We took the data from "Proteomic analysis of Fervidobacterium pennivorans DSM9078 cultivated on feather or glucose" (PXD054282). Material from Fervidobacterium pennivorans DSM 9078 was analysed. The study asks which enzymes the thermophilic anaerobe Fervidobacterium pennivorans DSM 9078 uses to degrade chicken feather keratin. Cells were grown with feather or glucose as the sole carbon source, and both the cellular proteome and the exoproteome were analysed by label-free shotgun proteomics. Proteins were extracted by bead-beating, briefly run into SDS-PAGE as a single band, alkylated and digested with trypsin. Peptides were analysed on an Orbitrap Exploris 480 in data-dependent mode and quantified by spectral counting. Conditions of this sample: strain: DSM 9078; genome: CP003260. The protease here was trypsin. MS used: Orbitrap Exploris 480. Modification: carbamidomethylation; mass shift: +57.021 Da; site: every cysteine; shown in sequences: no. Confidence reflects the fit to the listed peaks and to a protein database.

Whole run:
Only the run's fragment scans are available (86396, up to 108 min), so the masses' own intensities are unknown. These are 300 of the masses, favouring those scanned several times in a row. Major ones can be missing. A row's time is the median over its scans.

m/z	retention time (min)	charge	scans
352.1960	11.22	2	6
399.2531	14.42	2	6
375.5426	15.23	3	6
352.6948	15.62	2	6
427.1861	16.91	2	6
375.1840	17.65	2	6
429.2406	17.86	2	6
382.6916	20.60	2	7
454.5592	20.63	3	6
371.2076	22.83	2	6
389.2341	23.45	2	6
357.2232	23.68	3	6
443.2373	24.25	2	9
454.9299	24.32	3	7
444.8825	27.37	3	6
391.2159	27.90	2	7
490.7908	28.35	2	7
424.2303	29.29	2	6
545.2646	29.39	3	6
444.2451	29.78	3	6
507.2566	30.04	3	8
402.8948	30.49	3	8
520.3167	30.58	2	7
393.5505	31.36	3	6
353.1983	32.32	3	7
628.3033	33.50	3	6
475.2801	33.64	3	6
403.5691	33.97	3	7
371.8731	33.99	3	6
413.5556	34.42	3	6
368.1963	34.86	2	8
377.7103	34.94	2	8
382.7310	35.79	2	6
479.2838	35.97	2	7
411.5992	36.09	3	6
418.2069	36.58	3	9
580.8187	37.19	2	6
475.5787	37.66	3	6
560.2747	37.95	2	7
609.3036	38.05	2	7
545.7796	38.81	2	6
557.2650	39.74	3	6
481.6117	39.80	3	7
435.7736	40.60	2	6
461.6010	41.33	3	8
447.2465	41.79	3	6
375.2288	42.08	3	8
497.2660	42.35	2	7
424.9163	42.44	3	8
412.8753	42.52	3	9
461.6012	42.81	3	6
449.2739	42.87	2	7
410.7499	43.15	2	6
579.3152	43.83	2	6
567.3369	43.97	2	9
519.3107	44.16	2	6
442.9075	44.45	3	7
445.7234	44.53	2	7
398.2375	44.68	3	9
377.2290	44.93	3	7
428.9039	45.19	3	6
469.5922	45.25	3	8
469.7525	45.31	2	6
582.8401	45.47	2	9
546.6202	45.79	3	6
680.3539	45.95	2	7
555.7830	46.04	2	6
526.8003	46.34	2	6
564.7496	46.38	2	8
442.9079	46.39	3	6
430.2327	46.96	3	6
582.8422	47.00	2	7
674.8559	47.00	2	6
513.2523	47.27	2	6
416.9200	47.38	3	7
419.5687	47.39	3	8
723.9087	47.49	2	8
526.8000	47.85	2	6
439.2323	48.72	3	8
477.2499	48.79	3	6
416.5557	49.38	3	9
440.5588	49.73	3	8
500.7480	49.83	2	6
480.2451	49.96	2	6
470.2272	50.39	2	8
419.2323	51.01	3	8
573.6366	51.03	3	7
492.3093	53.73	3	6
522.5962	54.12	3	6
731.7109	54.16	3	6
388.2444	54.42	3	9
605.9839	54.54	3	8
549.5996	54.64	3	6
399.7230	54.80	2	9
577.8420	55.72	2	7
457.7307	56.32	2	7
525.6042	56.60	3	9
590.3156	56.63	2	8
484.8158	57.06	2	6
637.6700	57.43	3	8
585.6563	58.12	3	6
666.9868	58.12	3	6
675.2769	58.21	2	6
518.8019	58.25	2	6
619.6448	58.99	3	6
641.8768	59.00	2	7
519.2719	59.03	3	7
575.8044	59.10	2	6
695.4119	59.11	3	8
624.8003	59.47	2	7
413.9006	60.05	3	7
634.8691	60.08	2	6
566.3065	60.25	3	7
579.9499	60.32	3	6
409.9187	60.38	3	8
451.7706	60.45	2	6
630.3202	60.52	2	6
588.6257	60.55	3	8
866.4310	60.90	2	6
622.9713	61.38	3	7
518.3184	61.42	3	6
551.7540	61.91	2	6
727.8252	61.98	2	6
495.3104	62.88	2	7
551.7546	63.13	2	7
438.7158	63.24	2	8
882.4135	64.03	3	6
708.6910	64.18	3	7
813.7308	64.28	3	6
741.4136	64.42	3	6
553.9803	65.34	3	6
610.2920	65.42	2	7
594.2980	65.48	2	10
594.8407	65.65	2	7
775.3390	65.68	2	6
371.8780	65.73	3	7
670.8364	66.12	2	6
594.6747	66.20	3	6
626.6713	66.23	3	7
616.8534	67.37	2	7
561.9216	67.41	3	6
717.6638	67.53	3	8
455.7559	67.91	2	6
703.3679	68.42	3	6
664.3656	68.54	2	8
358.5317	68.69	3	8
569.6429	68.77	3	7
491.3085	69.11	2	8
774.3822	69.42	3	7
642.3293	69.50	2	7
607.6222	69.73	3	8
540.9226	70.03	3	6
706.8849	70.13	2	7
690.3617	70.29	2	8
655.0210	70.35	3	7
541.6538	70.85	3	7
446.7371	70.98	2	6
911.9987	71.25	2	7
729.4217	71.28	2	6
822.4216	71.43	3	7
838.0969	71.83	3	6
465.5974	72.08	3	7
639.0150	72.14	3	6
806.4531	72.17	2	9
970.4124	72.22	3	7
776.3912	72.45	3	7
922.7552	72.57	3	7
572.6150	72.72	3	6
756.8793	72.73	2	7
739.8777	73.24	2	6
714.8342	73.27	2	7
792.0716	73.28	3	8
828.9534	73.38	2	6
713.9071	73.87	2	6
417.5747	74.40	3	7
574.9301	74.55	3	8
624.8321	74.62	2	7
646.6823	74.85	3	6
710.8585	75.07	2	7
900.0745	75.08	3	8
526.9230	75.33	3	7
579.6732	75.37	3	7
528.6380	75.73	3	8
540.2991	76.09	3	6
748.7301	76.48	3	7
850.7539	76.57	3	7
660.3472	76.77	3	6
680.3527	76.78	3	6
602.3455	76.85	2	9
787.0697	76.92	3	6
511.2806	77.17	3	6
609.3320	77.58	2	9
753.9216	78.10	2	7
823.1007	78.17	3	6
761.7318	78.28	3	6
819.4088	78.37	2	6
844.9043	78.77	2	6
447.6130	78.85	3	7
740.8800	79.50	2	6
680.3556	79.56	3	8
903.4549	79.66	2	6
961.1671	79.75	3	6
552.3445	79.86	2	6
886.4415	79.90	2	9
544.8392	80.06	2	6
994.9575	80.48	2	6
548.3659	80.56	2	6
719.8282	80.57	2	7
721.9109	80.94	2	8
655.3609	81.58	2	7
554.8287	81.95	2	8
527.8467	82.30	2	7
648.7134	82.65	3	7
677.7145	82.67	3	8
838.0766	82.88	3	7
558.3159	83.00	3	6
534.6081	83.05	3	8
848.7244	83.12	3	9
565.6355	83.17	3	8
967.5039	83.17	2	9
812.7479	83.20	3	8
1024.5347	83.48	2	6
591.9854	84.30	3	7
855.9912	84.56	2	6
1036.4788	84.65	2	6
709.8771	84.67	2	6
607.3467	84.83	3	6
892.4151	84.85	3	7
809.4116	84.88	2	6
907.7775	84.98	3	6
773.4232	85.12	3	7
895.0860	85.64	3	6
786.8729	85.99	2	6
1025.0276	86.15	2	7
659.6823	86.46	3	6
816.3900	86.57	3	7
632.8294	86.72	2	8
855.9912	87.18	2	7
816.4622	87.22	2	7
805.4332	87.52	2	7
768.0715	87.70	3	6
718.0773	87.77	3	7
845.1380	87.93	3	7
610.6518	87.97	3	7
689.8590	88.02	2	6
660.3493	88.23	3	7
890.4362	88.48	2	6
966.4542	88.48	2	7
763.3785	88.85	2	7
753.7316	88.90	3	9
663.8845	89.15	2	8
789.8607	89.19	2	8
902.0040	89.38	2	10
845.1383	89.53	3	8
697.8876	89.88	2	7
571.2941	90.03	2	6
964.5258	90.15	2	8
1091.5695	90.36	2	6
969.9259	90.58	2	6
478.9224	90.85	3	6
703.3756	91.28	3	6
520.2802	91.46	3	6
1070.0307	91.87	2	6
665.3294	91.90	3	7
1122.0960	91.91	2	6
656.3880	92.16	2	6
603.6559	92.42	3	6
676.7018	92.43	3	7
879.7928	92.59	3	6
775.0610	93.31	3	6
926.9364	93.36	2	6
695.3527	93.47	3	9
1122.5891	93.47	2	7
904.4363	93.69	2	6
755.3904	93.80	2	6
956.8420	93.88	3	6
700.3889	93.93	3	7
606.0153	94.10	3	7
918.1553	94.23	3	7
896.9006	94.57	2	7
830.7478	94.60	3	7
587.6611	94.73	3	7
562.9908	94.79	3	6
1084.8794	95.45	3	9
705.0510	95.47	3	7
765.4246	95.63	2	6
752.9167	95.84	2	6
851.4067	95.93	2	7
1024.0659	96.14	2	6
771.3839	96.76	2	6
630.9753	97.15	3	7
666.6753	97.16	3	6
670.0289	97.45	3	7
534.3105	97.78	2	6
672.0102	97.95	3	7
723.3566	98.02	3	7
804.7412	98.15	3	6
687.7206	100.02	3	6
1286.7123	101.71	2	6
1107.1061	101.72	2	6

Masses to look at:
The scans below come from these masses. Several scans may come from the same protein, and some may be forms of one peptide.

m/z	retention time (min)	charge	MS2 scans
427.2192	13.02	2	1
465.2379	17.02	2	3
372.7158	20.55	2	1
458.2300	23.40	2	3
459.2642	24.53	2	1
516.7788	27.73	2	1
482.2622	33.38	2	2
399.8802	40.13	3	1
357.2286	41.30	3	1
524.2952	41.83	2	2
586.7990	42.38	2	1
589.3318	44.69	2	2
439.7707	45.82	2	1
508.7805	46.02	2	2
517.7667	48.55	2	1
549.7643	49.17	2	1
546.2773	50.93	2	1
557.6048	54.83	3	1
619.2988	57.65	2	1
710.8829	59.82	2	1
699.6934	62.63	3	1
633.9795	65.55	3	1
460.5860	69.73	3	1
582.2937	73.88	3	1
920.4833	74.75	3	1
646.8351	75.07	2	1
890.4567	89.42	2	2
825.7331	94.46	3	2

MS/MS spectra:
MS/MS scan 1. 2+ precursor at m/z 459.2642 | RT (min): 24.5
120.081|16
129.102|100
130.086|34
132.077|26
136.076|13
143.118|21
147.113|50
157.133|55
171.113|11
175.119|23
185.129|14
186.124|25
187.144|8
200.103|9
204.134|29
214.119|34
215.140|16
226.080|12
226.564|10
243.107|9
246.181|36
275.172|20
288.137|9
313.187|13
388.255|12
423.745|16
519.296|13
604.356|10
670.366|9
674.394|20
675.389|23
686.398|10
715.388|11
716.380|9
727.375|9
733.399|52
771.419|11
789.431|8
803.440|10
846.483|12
Annotated peaks: y1 = 147.113, y2 = 204.134, y5 = 604.356, y6 = 733.399, y7 = 846.483, y7^2 = 423.745, b2 = 185.129, b7 = 771.419, y1-H2O = 129.102, y1-NH3 = 130.086, y2-H2O = 186.124, y6-H2O = 715.388, a2 = 157.133, imm(F) = 120.081
Ranked matches:
1) ALERPFGK - 0.99
From: Flagellar hook-associated protein 1 (Ferpe_1985, H9UEU0)

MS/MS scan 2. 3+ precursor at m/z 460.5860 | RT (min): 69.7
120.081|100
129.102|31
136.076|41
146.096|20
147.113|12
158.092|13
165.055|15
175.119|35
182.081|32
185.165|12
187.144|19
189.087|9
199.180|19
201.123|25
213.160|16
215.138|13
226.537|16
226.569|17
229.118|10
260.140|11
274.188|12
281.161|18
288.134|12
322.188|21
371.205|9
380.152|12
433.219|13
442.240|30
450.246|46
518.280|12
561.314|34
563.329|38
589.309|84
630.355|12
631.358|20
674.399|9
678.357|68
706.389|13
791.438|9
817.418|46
Annotated peaks: y1 = 175.119, y2 = 322.188, y3 = 450.246, y4 = 563.329, y5 = 678.357, y6 = 791.438, b3 = 371.205, b4 = 442.240, b5 = 589.309, b7 = 817.418, y1-NH3 = 158.092, y3-NH3 = 433.219, b2-NH3^2 = 120.081, a5 = 561.314, internal LD-CO = 201.123, internal LD = 229.118
Ranked matches:
1) VRDAFLDIQFR - 0.99
From: Flagellar hook-associated protein 1 (Ferpe_1985, H9UEU0)

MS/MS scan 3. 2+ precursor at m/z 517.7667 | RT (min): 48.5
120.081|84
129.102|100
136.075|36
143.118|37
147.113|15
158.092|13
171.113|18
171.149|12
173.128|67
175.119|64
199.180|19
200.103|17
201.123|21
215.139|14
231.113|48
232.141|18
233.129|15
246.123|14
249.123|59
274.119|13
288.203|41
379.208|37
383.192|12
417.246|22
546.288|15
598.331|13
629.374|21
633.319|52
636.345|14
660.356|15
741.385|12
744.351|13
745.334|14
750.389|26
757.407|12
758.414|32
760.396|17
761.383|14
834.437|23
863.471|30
Annotated peaks: y1 = 175.119, y2 = 288.203, y5 = 629.374, y6 = 758.414, y1-NH3 = 158.092, y6-NH3 = 741.385, a2 = 249.123, imm(F) = 120.081
Ranked matches:
1) EFENNILR - 0.98
From: Sugar kinase, ribokinase (Ferpe_0507, H9UAV2)

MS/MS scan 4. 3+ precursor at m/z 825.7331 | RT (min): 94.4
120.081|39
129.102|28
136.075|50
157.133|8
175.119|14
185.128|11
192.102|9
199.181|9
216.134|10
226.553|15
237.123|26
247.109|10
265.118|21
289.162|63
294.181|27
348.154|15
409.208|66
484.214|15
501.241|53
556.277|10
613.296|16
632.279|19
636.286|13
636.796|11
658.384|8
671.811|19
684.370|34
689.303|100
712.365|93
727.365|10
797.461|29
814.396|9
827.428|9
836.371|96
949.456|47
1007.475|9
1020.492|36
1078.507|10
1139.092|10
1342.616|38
Annotated peaks: y1 = 175.119, y2 = 289.162, y4 = 501.241, y5 = 632.279, y6 = 689.303, y7 = 836.371, y8 = 949.456, y9 = 1020.492, b2 = 265.118, b12 = 1342.616, b12^2 = 671.811, y4-NH3 = 484.214, b2-H2O = 247.109, b3-H2O = 348.154, a2 = 237.123, internal AL-CO = 157.133, internal AL = 185.128, internal SK = 216.134, imm(F) = 120.081, imm(Y) = 136.075
Ranked matches:
1) YTTYSKPSIDDALALFGMPDNR - 0.99
From: Sugar kinase, ribokinase (Ferpe_0507, H9UAV2)

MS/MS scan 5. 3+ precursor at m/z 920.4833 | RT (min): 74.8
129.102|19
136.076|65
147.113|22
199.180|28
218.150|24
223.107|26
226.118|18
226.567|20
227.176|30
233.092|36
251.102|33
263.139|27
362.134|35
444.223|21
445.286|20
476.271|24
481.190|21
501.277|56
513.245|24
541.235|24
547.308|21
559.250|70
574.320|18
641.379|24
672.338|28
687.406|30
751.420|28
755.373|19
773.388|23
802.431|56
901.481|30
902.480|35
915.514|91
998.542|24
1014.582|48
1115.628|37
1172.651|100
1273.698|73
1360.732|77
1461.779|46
Annotated peaks: y5 = 501.277, y7 = 751.420, y15^2 = 755.373, b2 = 263.139, b10-H2O = 1014.582, imm(Y) = 136.076
Ranked matches:
1) YVVLTVGKDGAFASDGESLVHIPASAR - 0.60
From: Sugar kinase, ribokinase (Ferpe_0507, H9UAV2), if the peptide is right

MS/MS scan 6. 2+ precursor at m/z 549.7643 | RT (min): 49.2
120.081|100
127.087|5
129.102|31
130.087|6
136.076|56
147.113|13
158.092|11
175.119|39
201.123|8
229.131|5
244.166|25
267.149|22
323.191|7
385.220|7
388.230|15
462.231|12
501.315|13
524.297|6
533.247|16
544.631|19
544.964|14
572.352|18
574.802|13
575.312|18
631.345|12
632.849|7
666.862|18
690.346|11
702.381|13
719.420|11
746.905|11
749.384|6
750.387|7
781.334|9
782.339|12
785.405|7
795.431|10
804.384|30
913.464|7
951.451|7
Annotated peaks: y1 = 175.119, y4 = 462.231, y5 = 575.312, y6 = 690.346, y7 = 804.384, y8 = 951.451, y1-NH3 = 158.092, a2 = 267.149, imm(F) = 120.081
Ranked matches:
1) FFNDISAER - 0.99
From: Flagellar hook-associated protein 1 (Ferpe_1985, H9UEU0)
Likely interfering peptide: RLDRFNQFAIAAAR (3+, m/z 550.31): b3 = 385.220, y4 = 388.230, y5 = 501.315, y6 = 572.352, y7 = 719.420

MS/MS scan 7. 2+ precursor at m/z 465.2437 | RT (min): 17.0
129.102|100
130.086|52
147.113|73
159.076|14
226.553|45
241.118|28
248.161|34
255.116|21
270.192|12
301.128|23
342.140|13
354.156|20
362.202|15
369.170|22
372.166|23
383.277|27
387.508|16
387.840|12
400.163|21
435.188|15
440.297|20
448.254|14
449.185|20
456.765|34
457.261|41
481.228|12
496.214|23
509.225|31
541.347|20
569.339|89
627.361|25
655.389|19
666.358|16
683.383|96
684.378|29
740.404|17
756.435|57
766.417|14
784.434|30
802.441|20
Annotated peaks: y6 = 627.361, b2 = 159.076
Ranked matches:
1) TGGSPGNIAR - 0.50
From: Sugar kinase, ribokinase (Ferpe_0507, H9UAV2), if the peptide is right
Likely interfering peptide: RLLGENTK (2+, m/z 465.77): y1 = 147.113, y2 = 248.161, b2 = 270.192, y3 = 362.202, b3 = 383.277, b4 = 440.297, b5 = 569.339, b6 = 683.383, b7 = 784.434

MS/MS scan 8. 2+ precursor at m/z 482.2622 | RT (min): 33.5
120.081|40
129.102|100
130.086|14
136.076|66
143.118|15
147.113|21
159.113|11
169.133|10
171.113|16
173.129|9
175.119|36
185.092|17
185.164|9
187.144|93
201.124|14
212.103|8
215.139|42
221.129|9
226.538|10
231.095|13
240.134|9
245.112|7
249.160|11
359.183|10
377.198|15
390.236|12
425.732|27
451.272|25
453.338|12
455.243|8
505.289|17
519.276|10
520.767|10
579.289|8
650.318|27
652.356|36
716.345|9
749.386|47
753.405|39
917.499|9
Annotated peaks: y1 = 147.113, y4 = 390.236, y5 = 519.276, y6 = 650.318, y7 = 749.386, b2 = 215.139, y1-H2O = 129.102, y1-NH3 = 130.086, a2 = 187.144
Ranked matches:
1) TLVMESGVK - 0.98
From: Secondary thiamine-phosphate synthase enzyme (Ferpe_0008, H9U9H8)

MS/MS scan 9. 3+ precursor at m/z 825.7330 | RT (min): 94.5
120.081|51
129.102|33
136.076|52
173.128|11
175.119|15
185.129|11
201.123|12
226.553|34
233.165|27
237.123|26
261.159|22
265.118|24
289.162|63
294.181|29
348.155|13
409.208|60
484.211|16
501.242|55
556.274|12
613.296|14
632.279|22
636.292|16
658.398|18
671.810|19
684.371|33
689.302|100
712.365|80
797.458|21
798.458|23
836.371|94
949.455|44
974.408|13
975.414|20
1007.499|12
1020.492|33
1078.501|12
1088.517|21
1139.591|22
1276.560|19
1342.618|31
The same precursor as scan 4 and at about the same time. Shared peaks include scan 4's y1, y2, y4, y5, y6, y7, y8 and y9.
Annotated peaks: y1 = 175.119, y2 = 289.162, y4 = 501.242, y5 = 632.279, y6 = 689.302, y7 = 836.371, y8 = 949.455, y9 = 1020.492, b2 = 265.118, b11^2 = 636.292, b12 = 1342.618, b12^2 = 671.810, y4-NH3 = 484.211, b3-H2O = 348.155, a2 = 237.123, internal SI-CO = 173.128, internal AL = 185.129, internal SI = 201.123, internal LF-CO = 233.165, internal LF = 261.159, imm(F) = 120.081, imm(Y) = 136.076
Ranked matches:
1) YTTYSKPSIDDALALFGMPDNR - 0.99
From: Sugar kinase, ribokinase (Ferpe_0507, H9UAV2)

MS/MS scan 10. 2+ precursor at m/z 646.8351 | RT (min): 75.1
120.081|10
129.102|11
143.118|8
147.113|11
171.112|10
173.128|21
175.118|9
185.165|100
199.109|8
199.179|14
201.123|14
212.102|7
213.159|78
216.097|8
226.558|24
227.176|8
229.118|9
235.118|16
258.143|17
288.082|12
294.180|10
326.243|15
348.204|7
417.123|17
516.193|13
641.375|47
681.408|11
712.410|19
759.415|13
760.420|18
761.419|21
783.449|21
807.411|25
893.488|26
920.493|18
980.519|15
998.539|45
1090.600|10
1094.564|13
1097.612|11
Annotated peaks: y1 = 175.118, y5 = 681.408, y7 = 893.488, y8 = 980.519, y9 = 1094.564, b2 = 199.109, a2 = 171.112, imm(F) = 120.081
Ranked matches:
1) TPNSPDFFVIR - 0.90
From: Sugar kinase, ribokinase (Ferpe_0507, H9UAV2)
Likely interfering peptide: VLIVDGDEVSQAAPHLFK (3+, m/z 646.68): y1 = 147.113, b2 = 213.159, y2 = 294.180, b3 = 326.243, y5 = 641.375, y6 = 712.410, y7 = 783.449, y9 = 998.539, y10 = 1097.612

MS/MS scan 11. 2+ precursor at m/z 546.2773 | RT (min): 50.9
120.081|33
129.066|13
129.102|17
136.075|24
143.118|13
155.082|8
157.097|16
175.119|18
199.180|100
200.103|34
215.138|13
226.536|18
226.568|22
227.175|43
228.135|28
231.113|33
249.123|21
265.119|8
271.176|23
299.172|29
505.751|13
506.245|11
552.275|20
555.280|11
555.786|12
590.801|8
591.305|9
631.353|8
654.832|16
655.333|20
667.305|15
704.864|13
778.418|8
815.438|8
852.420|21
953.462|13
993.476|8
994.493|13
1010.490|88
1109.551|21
Annotated peaks: y7 = 815.438, a2 = 249.123, imm(F) = 120.081
Ranked matches:
1) EFENNILRG - 0.60
From: Sugar kinase, ribokinase (Ferpe_0507, H9UAV2), if the peptide is right
Likely interfering peptide: LLVGAAVGTGKDTFER (3+, m/z 545.30): y1 = 175.119, b2 = 227.175, y4 = 552.275, y5 = 667.305, y7 = 852.420, y9 = 1010.490, y10 = 1109.551

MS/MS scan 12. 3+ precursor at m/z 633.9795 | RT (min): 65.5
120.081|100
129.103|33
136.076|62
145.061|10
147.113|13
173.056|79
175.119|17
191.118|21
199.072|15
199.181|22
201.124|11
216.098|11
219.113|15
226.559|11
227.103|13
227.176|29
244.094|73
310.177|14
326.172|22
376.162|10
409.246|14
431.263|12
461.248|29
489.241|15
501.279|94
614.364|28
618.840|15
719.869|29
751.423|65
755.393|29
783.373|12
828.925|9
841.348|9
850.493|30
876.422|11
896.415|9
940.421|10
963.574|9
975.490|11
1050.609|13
Annotated peaks: y1 = 175.119, y5 = 501.279, y6 = 614.364, y7 = 751.423, y8 = 850.493, y9 = 963.574, y10 = 1050.609, y12^2 = 618.840, y14^2 = 719.869, y15^2 = 755.393, y16^2 = 828.925, b2 = 173.056, b3 = 244.094, a2 = 145.061, a3 = 216.098, internal AF-CO = 191.118, internal SL = 201.124, internal AF = 219.113, imm(F) = 120.081
Ranked matches:
1) DGAFASDGESLVHIPASAR - 0.99
From: Sugar kinase, ribokinase (Ferpe_0507, H9UAV2)

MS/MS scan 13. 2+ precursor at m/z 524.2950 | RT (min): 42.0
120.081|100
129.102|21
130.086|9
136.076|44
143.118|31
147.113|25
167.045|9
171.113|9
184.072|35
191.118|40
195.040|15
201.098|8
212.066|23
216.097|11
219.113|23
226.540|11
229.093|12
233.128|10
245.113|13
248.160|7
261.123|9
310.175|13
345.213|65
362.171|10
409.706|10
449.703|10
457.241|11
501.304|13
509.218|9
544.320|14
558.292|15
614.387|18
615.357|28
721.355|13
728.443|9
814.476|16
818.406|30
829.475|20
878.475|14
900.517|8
Annotated peaks: y1 = 147.113, y2 = 248.160, y3 = 345.213, y5 = 501.304, y6 = 614.387, y8 = 829.475, y9 = 900.517, b2 = 219.113, y1-H2O = 129.102, y1-NH3 = 130.086, a2 = 191.118, internal LG-CO = 143.118, internal LG = 171.113, internal SQ = 216.097, imm(F) = 120.081
Ranked matches:
1) FASQLGVPTK - 0.99
From: Sugar kinase, ribokinase (Ferpe_0507, H9UAV2)
Likely interfering peptide: NNPYTFYK (2+, m/z 523.75): b2 = 229.093, y2 = 310.175, y3 = 457.241, y4 = 558.292, y5 = 721.355, y6 = 818.406

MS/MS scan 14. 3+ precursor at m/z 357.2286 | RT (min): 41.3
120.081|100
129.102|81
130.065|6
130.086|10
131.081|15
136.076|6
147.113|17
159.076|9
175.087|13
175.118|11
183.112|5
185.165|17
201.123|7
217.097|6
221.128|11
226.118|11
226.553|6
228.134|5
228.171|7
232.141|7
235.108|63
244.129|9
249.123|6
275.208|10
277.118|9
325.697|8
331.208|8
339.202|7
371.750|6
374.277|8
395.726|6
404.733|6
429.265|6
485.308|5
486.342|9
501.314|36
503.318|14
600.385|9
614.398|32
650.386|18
Annotated peaks: y1 = 175.118, y2 = 232.141, y3 = 331.208, y5 = 501.314, y6 = 614.398, y7^2 = 371.750, y8^2 = 429.265, a2 = 185.165
Ranked matches:
1) VIDKLGLVGR - 0.99
From: Flagellar hook-associated protein 1 (Ferpe_1985, H9UEU0)

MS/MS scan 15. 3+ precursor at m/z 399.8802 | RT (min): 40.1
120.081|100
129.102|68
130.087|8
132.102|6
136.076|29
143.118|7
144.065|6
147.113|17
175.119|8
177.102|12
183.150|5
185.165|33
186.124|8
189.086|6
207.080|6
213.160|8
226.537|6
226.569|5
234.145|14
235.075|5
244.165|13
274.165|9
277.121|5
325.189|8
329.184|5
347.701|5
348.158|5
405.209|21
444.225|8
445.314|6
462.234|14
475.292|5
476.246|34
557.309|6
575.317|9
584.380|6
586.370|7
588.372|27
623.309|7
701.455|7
Annotated peaks: y1 = 147.113, y2 = 234.145, y4 = 405.209, y5 = 476.246, y6 = 623.309, b4 = 462.234, b5 = 575.317, y1-H2O = 129.102, y1-NH3 = 130.087, b4-H2O = 444.225, b5-H2O = 557.309, a2 = 177.102, imm(F) = 120.081
Ranked matches:
1) GFKEIFAGNSK - 0.99
From: Flagellar hook-associated protein 1 (Ferpe_1985, H9UEU0)

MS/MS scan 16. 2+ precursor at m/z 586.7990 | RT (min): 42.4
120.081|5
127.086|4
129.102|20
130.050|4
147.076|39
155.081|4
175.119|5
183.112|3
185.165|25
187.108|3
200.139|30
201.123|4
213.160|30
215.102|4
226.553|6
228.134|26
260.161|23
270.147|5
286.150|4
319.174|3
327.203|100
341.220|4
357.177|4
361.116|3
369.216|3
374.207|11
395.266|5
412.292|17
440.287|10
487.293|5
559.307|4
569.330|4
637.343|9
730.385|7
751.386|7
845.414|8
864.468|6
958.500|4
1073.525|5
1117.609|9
Annotated peaks: y1 = 175.119, y4 = 487.293, y6 = 730.385, y7 = 845.414, y8 = 958.500, y9 = 1073.525, b2 = 215.102, y2-NH3 = 286.150, y6-NH3^2 = 357.177, a2 = 187.108
Ranked matches:
1) VDLDNEIAQR - 0.90
From: Flagellar hook-associated protein 1 (Ferpe_1985, H9UEU0)

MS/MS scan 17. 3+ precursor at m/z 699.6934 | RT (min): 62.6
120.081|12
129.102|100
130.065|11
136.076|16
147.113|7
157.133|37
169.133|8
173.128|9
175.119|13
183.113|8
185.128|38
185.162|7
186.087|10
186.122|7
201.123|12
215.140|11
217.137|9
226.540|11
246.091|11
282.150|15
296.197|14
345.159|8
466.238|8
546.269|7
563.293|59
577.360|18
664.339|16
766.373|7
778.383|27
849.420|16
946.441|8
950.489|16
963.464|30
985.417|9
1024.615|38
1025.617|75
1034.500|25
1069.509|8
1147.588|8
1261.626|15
Annotated peaks: y1 = 175.119, y4 = 466.238, y5 = 563.293, y5^2 = 282.150, y6 = 664.339, y7 = 778.383, y8 = 849.420, y9 = 963.464, y10 = 1034.500, y11 = 1147.588, y12 = 1261.626, b2 = 185.128, b9 = 950.489, y5-NH3 = 546.269, y9-NH3 = 946.441, a2 = 157.133, internal AN = 186.087, internal MN = 246.091, internal MNV = 345.159, imm(F) = 120.081
Ranked matches:
1) LAMNVVAHNIANANTPGFSR - 0.99
From: Flagellar hook-associated protein 1 (Ferpe_1985, H9UEU0)

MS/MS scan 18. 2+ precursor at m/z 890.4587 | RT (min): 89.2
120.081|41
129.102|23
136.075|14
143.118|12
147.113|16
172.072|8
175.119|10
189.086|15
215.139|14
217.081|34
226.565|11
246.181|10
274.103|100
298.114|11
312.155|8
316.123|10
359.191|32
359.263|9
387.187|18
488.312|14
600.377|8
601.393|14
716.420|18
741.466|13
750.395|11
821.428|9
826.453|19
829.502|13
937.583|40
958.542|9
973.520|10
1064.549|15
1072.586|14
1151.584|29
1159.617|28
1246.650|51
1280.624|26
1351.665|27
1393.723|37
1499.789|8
Annotated peaks: y1 = 147.113, y2 = 246.181, y3 = 359.263, y4 = 488.312, y5 = 601.393, y6 = 716.420, y7 = 829.502, y8 = 958.542, y9 = 1072.586, y10 = 1159.617, y11 = 1246.650, y12 = 1393.723, b2 = 217.081, b3 = 274.103, b4 = 387.187, y1-H2O = 129.102, a2 = 189.086, a4 = 359.191, imm(F) = 120.081
Ranked matches:
1) SEGLFSSNEIDIELVK - 0.90
From: Sugar kinase, ribokinase (Ferpe_0507, H9UAV2)
Likely interfering peptide: NGGSLAESGSVAWIFER (2+, m/z 890.44): b2 = 172.072, y1 = 175.119, b4 = 316.123, y5 = 750.395, y6 = 821.428, y9 = 1064.549, y10 = 1151.584, y11 = 1280.624, y12 = 1351.665

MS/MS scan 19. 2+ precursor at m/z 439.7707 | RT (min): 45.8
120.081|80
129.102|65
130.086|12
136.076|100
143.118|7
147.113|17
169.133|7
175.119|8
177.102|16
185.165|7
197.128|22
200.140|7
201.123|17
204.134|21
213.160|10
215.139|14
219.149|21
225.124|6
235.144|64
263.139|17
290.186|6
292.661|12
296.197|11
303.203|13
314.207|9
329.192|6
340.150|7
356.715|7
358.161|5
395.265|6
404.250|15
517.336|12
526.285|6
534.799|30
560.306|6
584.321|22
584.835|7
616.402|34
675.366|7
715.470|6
Annotated peaks: y1 = 147.113, y2 = 204.134, y3 = 303.203, y4 = 404.250, y5 = 517.336, y6 = 616.402, y7 = 715.470, b2 = 263.139, y1-H2O = 129.102, y1-NH3 = 130.086, a2 = 235.144, internal VL-CO = 185.165, internal LT-H2O = 197.128, internal TV = 201.123, internal VL = 213.160, internal LT = 215.139, internal VLT-H2O = 296.197, internal VLT = 314.207, imm(Y) = 136.076
Ranked matches:
1) YVVLTVGK - 0.99
From: Sugar kinase, ribokinase (Ferpe_0507, H9UAV2)

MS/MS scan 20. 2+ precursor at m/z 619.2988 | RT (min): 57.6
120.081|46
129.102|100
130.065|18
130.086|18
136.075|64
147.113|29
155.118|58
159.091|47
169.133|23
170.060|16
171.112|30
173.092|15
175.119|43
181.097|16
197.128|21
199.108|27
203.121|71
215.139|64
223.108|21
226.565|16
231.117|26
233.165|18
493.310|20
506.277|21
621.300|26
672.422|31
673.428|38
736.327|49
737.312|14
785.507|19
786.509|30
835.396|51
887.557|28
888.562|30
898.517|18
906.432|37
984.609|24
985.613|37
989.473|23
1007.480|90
Annotated peaks: y1 = 175.119, y4 = 506.277, y5 = 621.300, y6 = 736.327, y7 = 835.396, y8 = 906.432, y9 = 1007.480, b2 = 231.117, y9-H2O = 989.473, a2 = 203.121
Ranked matches:
1) VMTAVDDMISR - 0.99
From: Flagellar hook-associated protein 1 (Ferpe_1985, H9UEU0)

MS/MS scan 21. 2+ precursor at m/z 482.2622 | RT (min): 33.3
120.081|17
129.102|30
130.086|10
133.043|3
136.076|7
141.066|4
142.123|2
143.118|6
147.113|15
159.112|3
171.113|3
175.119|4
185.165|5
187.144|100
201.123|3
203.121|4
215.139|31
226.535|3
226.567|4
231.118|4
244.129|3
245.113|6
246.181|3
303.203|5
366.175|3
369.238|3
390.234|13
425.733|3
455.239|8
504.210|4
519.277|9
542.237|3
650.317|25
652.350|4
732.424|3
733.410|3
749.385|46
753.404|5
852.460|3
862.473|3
Same precursor as scan 8 and at about the same time. The peaks in common include scan 8's b2, y1, y4, y5, y6 and y7.
Annotated peaks: y1 = 147.113, y2 = 246.181, y3 = 303.203, y4 = 390.234, y5 = 519.277, y6 = 650.317, y7 = 749.385, y8 = 862.473, b2 = 215.139, y1-H2O = 129.102, y1-NH3 = 130.086, a2 = 187.144, internal VM-CO = 203.121, internal VM = 231.118, internal SGV = 244.129
Ranked matches:
1) TLVMESGVK - 0.99
From: Secondary thiamine-phosphate synthase enzyme (Ferpe_0008, H9U9H8)

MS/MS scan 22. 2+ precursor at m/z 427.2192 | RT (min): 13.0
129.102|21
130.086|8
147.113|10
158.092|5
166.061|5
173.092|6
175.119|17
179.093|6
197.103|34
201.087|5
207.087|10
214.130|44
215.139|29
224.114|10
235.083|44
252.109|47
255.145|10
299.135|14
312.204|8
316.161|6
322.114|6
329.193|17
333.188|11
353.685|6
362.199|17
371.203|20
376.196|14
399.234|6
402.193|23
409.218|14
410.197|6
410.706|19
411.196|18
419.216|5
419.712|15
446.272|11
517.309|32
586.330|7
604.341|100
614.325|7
Annotated peaks: y1 = 147.113, y6^2 = 353.685, y1-H2O = 129.102, y1-NH3 = 130.086
Ranked matches:
1) FHEHGVK - 0.90
From: Sugar kinase, ribokinase (Ferpe_0507, H9UAV2)

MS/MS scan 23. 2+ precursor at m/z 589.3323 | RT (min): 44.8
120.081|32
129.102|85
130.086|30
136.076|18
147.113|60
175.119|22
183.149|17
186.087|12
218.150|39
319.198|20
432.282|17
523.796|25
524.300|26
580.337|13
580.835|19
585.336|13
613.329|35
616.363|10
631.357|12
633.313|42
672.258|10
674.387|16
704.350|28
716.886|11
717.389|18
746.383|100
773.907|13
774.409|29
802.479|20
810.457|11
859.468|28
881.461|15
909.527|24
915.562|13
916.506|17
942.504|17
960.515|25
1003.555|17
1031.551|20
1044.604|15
Annotated peaks: y1 = 147.113, y2 = 218.150, y3 = 319.198, y4 = 432.282, b5 = 631.357, b6 = 746.383, b7 = 859.468, b8 = 960.515, b9 = 1031.551, y1-H2O = 129.102, y1-NH3 = 130.086, y9-H2O = 1003.555, b8-H2O = 942.504, imm(F) = 120.081
Ranked matches:
1) RVEFVDITAK - 0.99
From: Secondary thiamine-phosphate synthase enzyme (Ferpe_0008, H9U9H8)

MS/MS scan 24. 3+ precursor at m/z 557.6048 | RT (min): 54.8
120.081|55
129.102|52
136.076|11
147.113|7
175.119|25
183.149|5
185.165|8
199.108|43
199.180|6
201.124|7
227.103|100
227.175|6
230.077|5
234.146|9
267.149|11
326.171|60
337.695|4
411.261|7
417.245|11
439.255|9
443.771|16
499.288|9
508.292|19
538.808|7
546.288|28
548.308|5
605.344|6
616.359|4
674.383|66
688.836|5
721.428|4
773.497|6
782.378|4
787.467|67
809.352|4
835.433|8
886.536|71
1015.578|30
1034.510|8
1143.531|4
Annotated peaks: y1 = 147.113, y2 = 234.146, y9 = 1034.510, y12^2 = 688.836, y1-H2O = 129.102, a2 = 267.149, imm(F) = 120.081
Ranked matches:
1) FFNDISAERIEDSK - 0.90
From: Flagellar hook-associated protein 1 (Ferpe_1985, H9UEU0)

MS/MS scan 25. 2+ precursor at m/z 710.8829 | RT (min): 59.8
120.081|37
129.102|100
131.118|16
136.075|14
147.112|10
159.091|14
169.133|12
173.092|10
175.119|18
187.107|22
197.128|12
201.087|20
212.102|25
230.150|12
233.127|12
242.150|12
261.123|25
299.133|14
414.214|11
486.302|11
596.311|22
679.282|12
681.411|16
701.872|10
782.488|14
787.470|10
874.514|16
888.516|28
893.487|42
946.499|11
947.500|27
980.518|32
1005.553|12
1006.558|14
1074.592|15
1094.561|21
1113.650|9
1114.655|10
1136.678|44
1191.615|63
Relative to scan 10, this peptide measures about 128.10 Da heavier. The peaks in common include scan 10's y1, y5, y7, y8 and y9.
Annotated peaks: y1 = 175.119, y5 = 681.411, y7 = 893.487, y8 = 980.518, y9 = 1094.561, y10 = 1191.615, y10^2 = 596.311, b2 = 230.150, precursor-H2O^2 = 701.872, internal PNS = 299.133, imm(F) = 120.081
Ranked matches:
1) KTPNSPDFFVIR - 0.99
From: Sugar kinase, ribokinase (Ferpe_0507, H9UAV2)

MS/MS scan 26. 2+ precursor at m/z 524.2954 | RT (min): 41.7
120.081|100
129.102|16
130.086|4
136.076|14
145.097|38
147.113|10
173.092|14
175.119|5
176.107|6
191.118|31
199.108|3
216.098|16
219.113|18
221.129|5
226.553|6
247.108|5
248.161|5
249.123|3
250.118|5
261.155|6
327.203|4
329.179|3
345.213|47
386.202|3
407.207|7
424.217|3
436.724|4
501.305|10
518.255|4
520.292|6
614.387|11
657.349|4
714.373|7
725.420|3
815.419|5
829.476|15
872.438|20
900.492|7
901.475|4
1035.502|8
The same precursor as scan 13 and at about the same time. The peaks in common include that scan's b2, y1, y2, y3, y5, y6 and y8.
Annotated peaks: y1 = 147.113, y2 = 248.161, y3 = 345.213, y5 = 501.305, y6 = 614.387, y8 = 829.476, b2 = 219.113, b9 = 901.475, y1-H2O = 129.102, y1-NH3 = 130.086, y3-H2O = 327.203, y7-NH3 = 725.420, a2 = 191.118, internal PT = 199.108, internal SQ = 216.098, internal SQL = 329.179, internal SQLG = 386.202, imm(F) = 120.081
Ranked matches:
1) FASQLGVPTK - 0.99
From: Sugar kinase, ribokinase (Ferpe_0507, H9UAV2)
Likely interfering peptide: TAFTNYGTGHIMTR (3+, m/z 523.92): b2 = 173.092, y1 = 175.119, y3 = 407.207, y4 = 520.292, y5 = 657.349, y6 = 714.373, y7 = 815.419, y8 = 872.438, y9 = 1035.502

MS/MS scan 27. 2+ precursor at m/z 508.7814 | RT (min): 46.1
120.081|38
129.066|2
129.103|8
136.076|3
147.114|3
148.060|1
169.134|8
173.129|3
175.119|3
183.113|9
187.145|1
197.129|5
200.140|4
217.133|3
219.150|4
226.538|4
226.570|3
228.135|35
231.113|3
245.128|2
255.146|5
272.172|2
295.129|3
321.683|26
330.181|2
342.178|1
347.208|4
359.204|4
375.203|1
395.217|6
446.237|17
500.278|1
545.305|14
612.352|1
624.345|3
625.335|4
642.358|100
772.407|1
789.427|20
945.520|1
Annotated peaks: -
Ranked matches: unidentified

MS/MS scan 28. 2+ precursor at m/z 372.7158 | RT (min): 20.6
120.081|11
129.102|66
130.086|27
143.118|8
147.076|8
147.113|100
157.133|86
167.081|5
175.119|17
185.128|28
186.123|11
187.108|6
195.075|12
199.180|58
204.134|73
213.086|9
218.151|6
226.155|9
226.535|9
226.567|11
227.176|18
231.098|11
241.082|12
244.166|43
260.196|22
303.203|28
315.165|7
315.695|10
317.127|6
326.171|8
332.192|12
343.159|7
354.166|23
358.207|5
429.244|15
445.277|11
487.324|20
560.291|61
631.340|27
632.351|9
Annotated peaks: y1 = 147.113, y2 = 218.151, y3 = 332.192, y4 = 445.277, y6 = 631.340, b2 = 185.128, y1-H2O = 129.102, y1-NH3 = 130.086, y3-NH3 = 315.165, a2 = 157.133, internal DIN = 343.159
Ranked matches:
1) LADINAK - 0.99
From: Flagellar hook-associated protein 1 (Ferpe_1985, H9UEU0)

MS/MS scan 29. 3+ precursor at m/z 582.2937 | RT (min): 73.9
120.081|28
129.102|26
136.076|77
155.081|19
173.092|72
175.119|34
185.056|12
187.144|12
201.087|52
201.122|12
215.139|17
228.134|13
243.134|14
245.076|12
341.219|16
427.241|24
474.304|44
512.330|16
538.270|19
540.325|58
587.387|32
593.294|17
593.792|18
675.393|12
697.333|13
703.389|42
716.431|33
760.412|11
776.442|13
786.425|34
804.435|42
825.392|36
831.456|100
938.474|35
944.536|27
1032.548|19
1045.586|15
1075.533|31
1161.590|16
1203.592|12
Annotated peaks: y1 = 175.119, y5 = 697.333, y6 = 825.392, y7 = 938.474, y8 = 1075.533, y8^2 = 538.270, y9 = 1203.592, b2 = 201.087, y9-H2O^2 = 593.294, y9-NH3^2 = 593.792, a2 = 173.092, internal LVQ = 341.219, imm(Y) = 136.076
Ranked matches:
1) AEELVQHIQDLYMR - 0.99
From: Flagellar hook-associated protein 1 (Ferpe_1985, H9UEU0)

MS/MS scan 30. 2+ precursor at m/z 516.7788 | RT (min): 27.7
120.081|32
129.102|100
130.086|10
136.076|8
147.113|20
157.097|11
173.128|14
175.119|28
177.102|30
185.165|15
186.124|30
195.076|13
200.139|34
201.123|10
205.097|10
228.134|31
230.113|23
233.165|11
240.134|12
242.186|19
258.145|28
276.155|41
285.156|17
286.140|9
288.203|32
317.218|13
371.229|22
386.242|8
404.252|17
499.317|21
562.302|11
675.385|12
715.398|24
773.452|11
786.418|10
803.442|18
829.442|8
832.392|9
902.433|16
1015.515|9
Annotated peaks: y1 = 147.113, y5 = 562.302, y6 = 675.385, y7 = 803.442, b2 = 230.113, y1-H2O = 129.102, y1-NH3 = 130.086, y7-NH3 = 786.418
Ranked matches:
1) TQQINAMVK - 0.90
From: Flagellar hook-associated protein 1 (Ferpe_1985, H9UEU0)

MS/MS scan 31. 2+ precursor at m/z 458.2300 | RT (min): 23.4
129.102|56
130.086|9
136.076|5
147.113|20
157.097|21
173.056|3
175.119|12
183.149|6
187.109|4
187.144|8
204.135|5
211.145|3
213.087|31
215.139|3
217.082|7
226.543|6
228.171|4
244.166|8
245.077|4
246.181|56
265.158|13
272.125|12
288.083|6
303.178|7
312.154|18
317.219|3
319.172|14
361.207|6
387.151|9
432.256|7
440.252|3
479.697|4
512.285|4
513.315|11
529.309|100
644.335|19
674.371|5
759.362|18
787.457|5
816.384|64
Annotated peaks: y1 = 175.119, y3 = 319.172, y4 = 432.256, y5 = 529.309, y5^2 = 265.158, y6 = 644.335, y7 = 759.362, y8 = 816.384, b2 = 157.097, b3 = 272.125, b4 = 387.151, y5-NH3 = 512.285, a2 = 129.102, internal GD = 173.056, internal PI-CO = 183.149, internal PI = 211.145, internal DP = 213.087, internal GDD = 288.083
Ranked matches:
1) VGDDPIGSR - 0.99
From: Sugar kinase, ribokinase (Ferpe_0507, H9UAV2)

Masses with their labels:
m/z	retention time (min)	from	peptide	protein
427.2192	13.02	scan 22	FHEHGVK	Sugar kinase, ribokinase (H9UAV2)
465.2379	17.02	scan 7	TGGSPGNIAR (only a guess)	Sugar kinase, ribokinase (H9UAV2), if the peptide is right
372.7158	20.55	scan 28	LADINAK	Flagellar hook-associated protein 1 (H9UEU0)
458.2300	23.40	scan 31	VGDDPIGSR	Sugar kinase, ribokinase (H9UAV2)
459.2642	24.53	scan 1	ALERPFGK	Flagellar hook-associated protein 1 (H9UEU0)
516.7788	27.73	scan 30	TQQINAMVK	Flagellar hook-associated protein 1 (H9UEU0)
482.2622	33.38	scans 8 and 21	TLVMESGVK	Secondary thiamine-phosphate synthase enzyme (H9U9H8)
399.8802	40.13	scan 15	GFKEIFAGNSK	Flagellar hook-associated protein 1 (H9UEU0)
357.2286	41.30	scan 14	VIDKLGLVGR	Flagellar hook-associated protein 1 (H9UEU0)
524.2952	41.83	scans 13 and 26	FASQLGVPTK	Sugar kinase, ribokinase (H9UAV2)
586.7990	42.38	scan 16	VDLDNEIAQR	Flagellar hook-associated protein 1 (H9UEU0)
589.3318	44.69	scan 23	RVEFVDITAK	Secondary thiamine-phosphate synthase enzyme (H9U9H8)
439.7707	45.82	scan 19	YVVLTVGK	Sugar kinase, ribokinase (H9UAV2)
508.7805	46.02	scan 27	no label	-
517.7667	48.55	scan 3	EFENNILR	Sugar kinase, ribokinase (H9UAV2)
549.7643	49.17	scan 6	FFNDISAER	Flagellar hook-associated protein 1 (H9UEU0)
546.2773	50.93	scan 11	EFENNILRG (uncertain)	Sugar kinase, ribokinase (H9UAV2), if the peptide is right
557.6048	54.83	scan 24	FFNDISAERIEDSK	Flagellar hook-associated protein 1 (H9UEU0)
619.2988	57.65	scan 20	VMTAVDDMISR	Flagellar hook-associated protein 1 (H9UEU0)
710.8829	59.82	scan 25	KTPNSPDFFVIR	Sugar kinase, ribokinase (H9UAV2)
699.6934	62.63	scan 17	LAMNVVAHNIANANTPGFSR	Flagellar hook-associated protein 1 (H9UEU0)
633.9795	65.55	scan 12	DGAFASDGESLVHIPASAR	Sugar kinase, ribokinase (H9UAV2)
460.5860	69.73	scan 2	VRDAFLDIQFR	Flagellar hook-associated protein 1 (H9UEU0)
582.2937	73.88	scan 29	AEELVQHIQDLYMR	Flagellar hook-associated protein 1 (H9UEU0)
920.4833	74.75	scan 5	YVVLTVGKDGAFASDGESLVHIPASAR (uncertain)	Sugar kinase, ribokinase (H9UAV2), if the peptide is right
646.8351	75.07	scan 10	TPNSPDFFVIR	Sugar kinase, ribokinase (H9UAV2)
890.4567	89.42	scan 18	SEGLFSSNEIDIELVK	Sugar kinase, ribokinase (H9UAV2)
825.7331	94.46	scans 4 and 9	YTTYSKPSIDDALALFGMPDNR	Sugar kinase, ribokinase (H9UAV2)

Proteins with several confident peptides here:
- Scans 1, 2, 6, 14, 15, 16, 17, 20, 24, 28, 29 and 30: 12 peptides of Flagellar hook-associated protein 1 (Ferpe_1985, H9UEU0). These scans cover residues 22-41, 78-88, 150-163, 169-187, 189-195, 256-274, 330-343 and 827-847 of its 847 residues.
- Scans 3, 4, 9, 10, 12, 13, 18, 19, 22, 25, 26 and 31: 10 peptides of Sugar kinase, ribokinase (Ferpe_0507, H9UAV2). These scans cover residues 45-54, 59-67, 97-108, 188-209, 217-232, 238-271 and 327-334 of its 335 residues. Scans 5, 7 and 11 may belong here too.
- Scans 8, 21 and 23: 2 peptides of Secondary thiamine-phosphate synthase enzyme (Ferpe_0008, H9U9H8). These scans cover residues 12-21 and 24-32 of its 132 residues.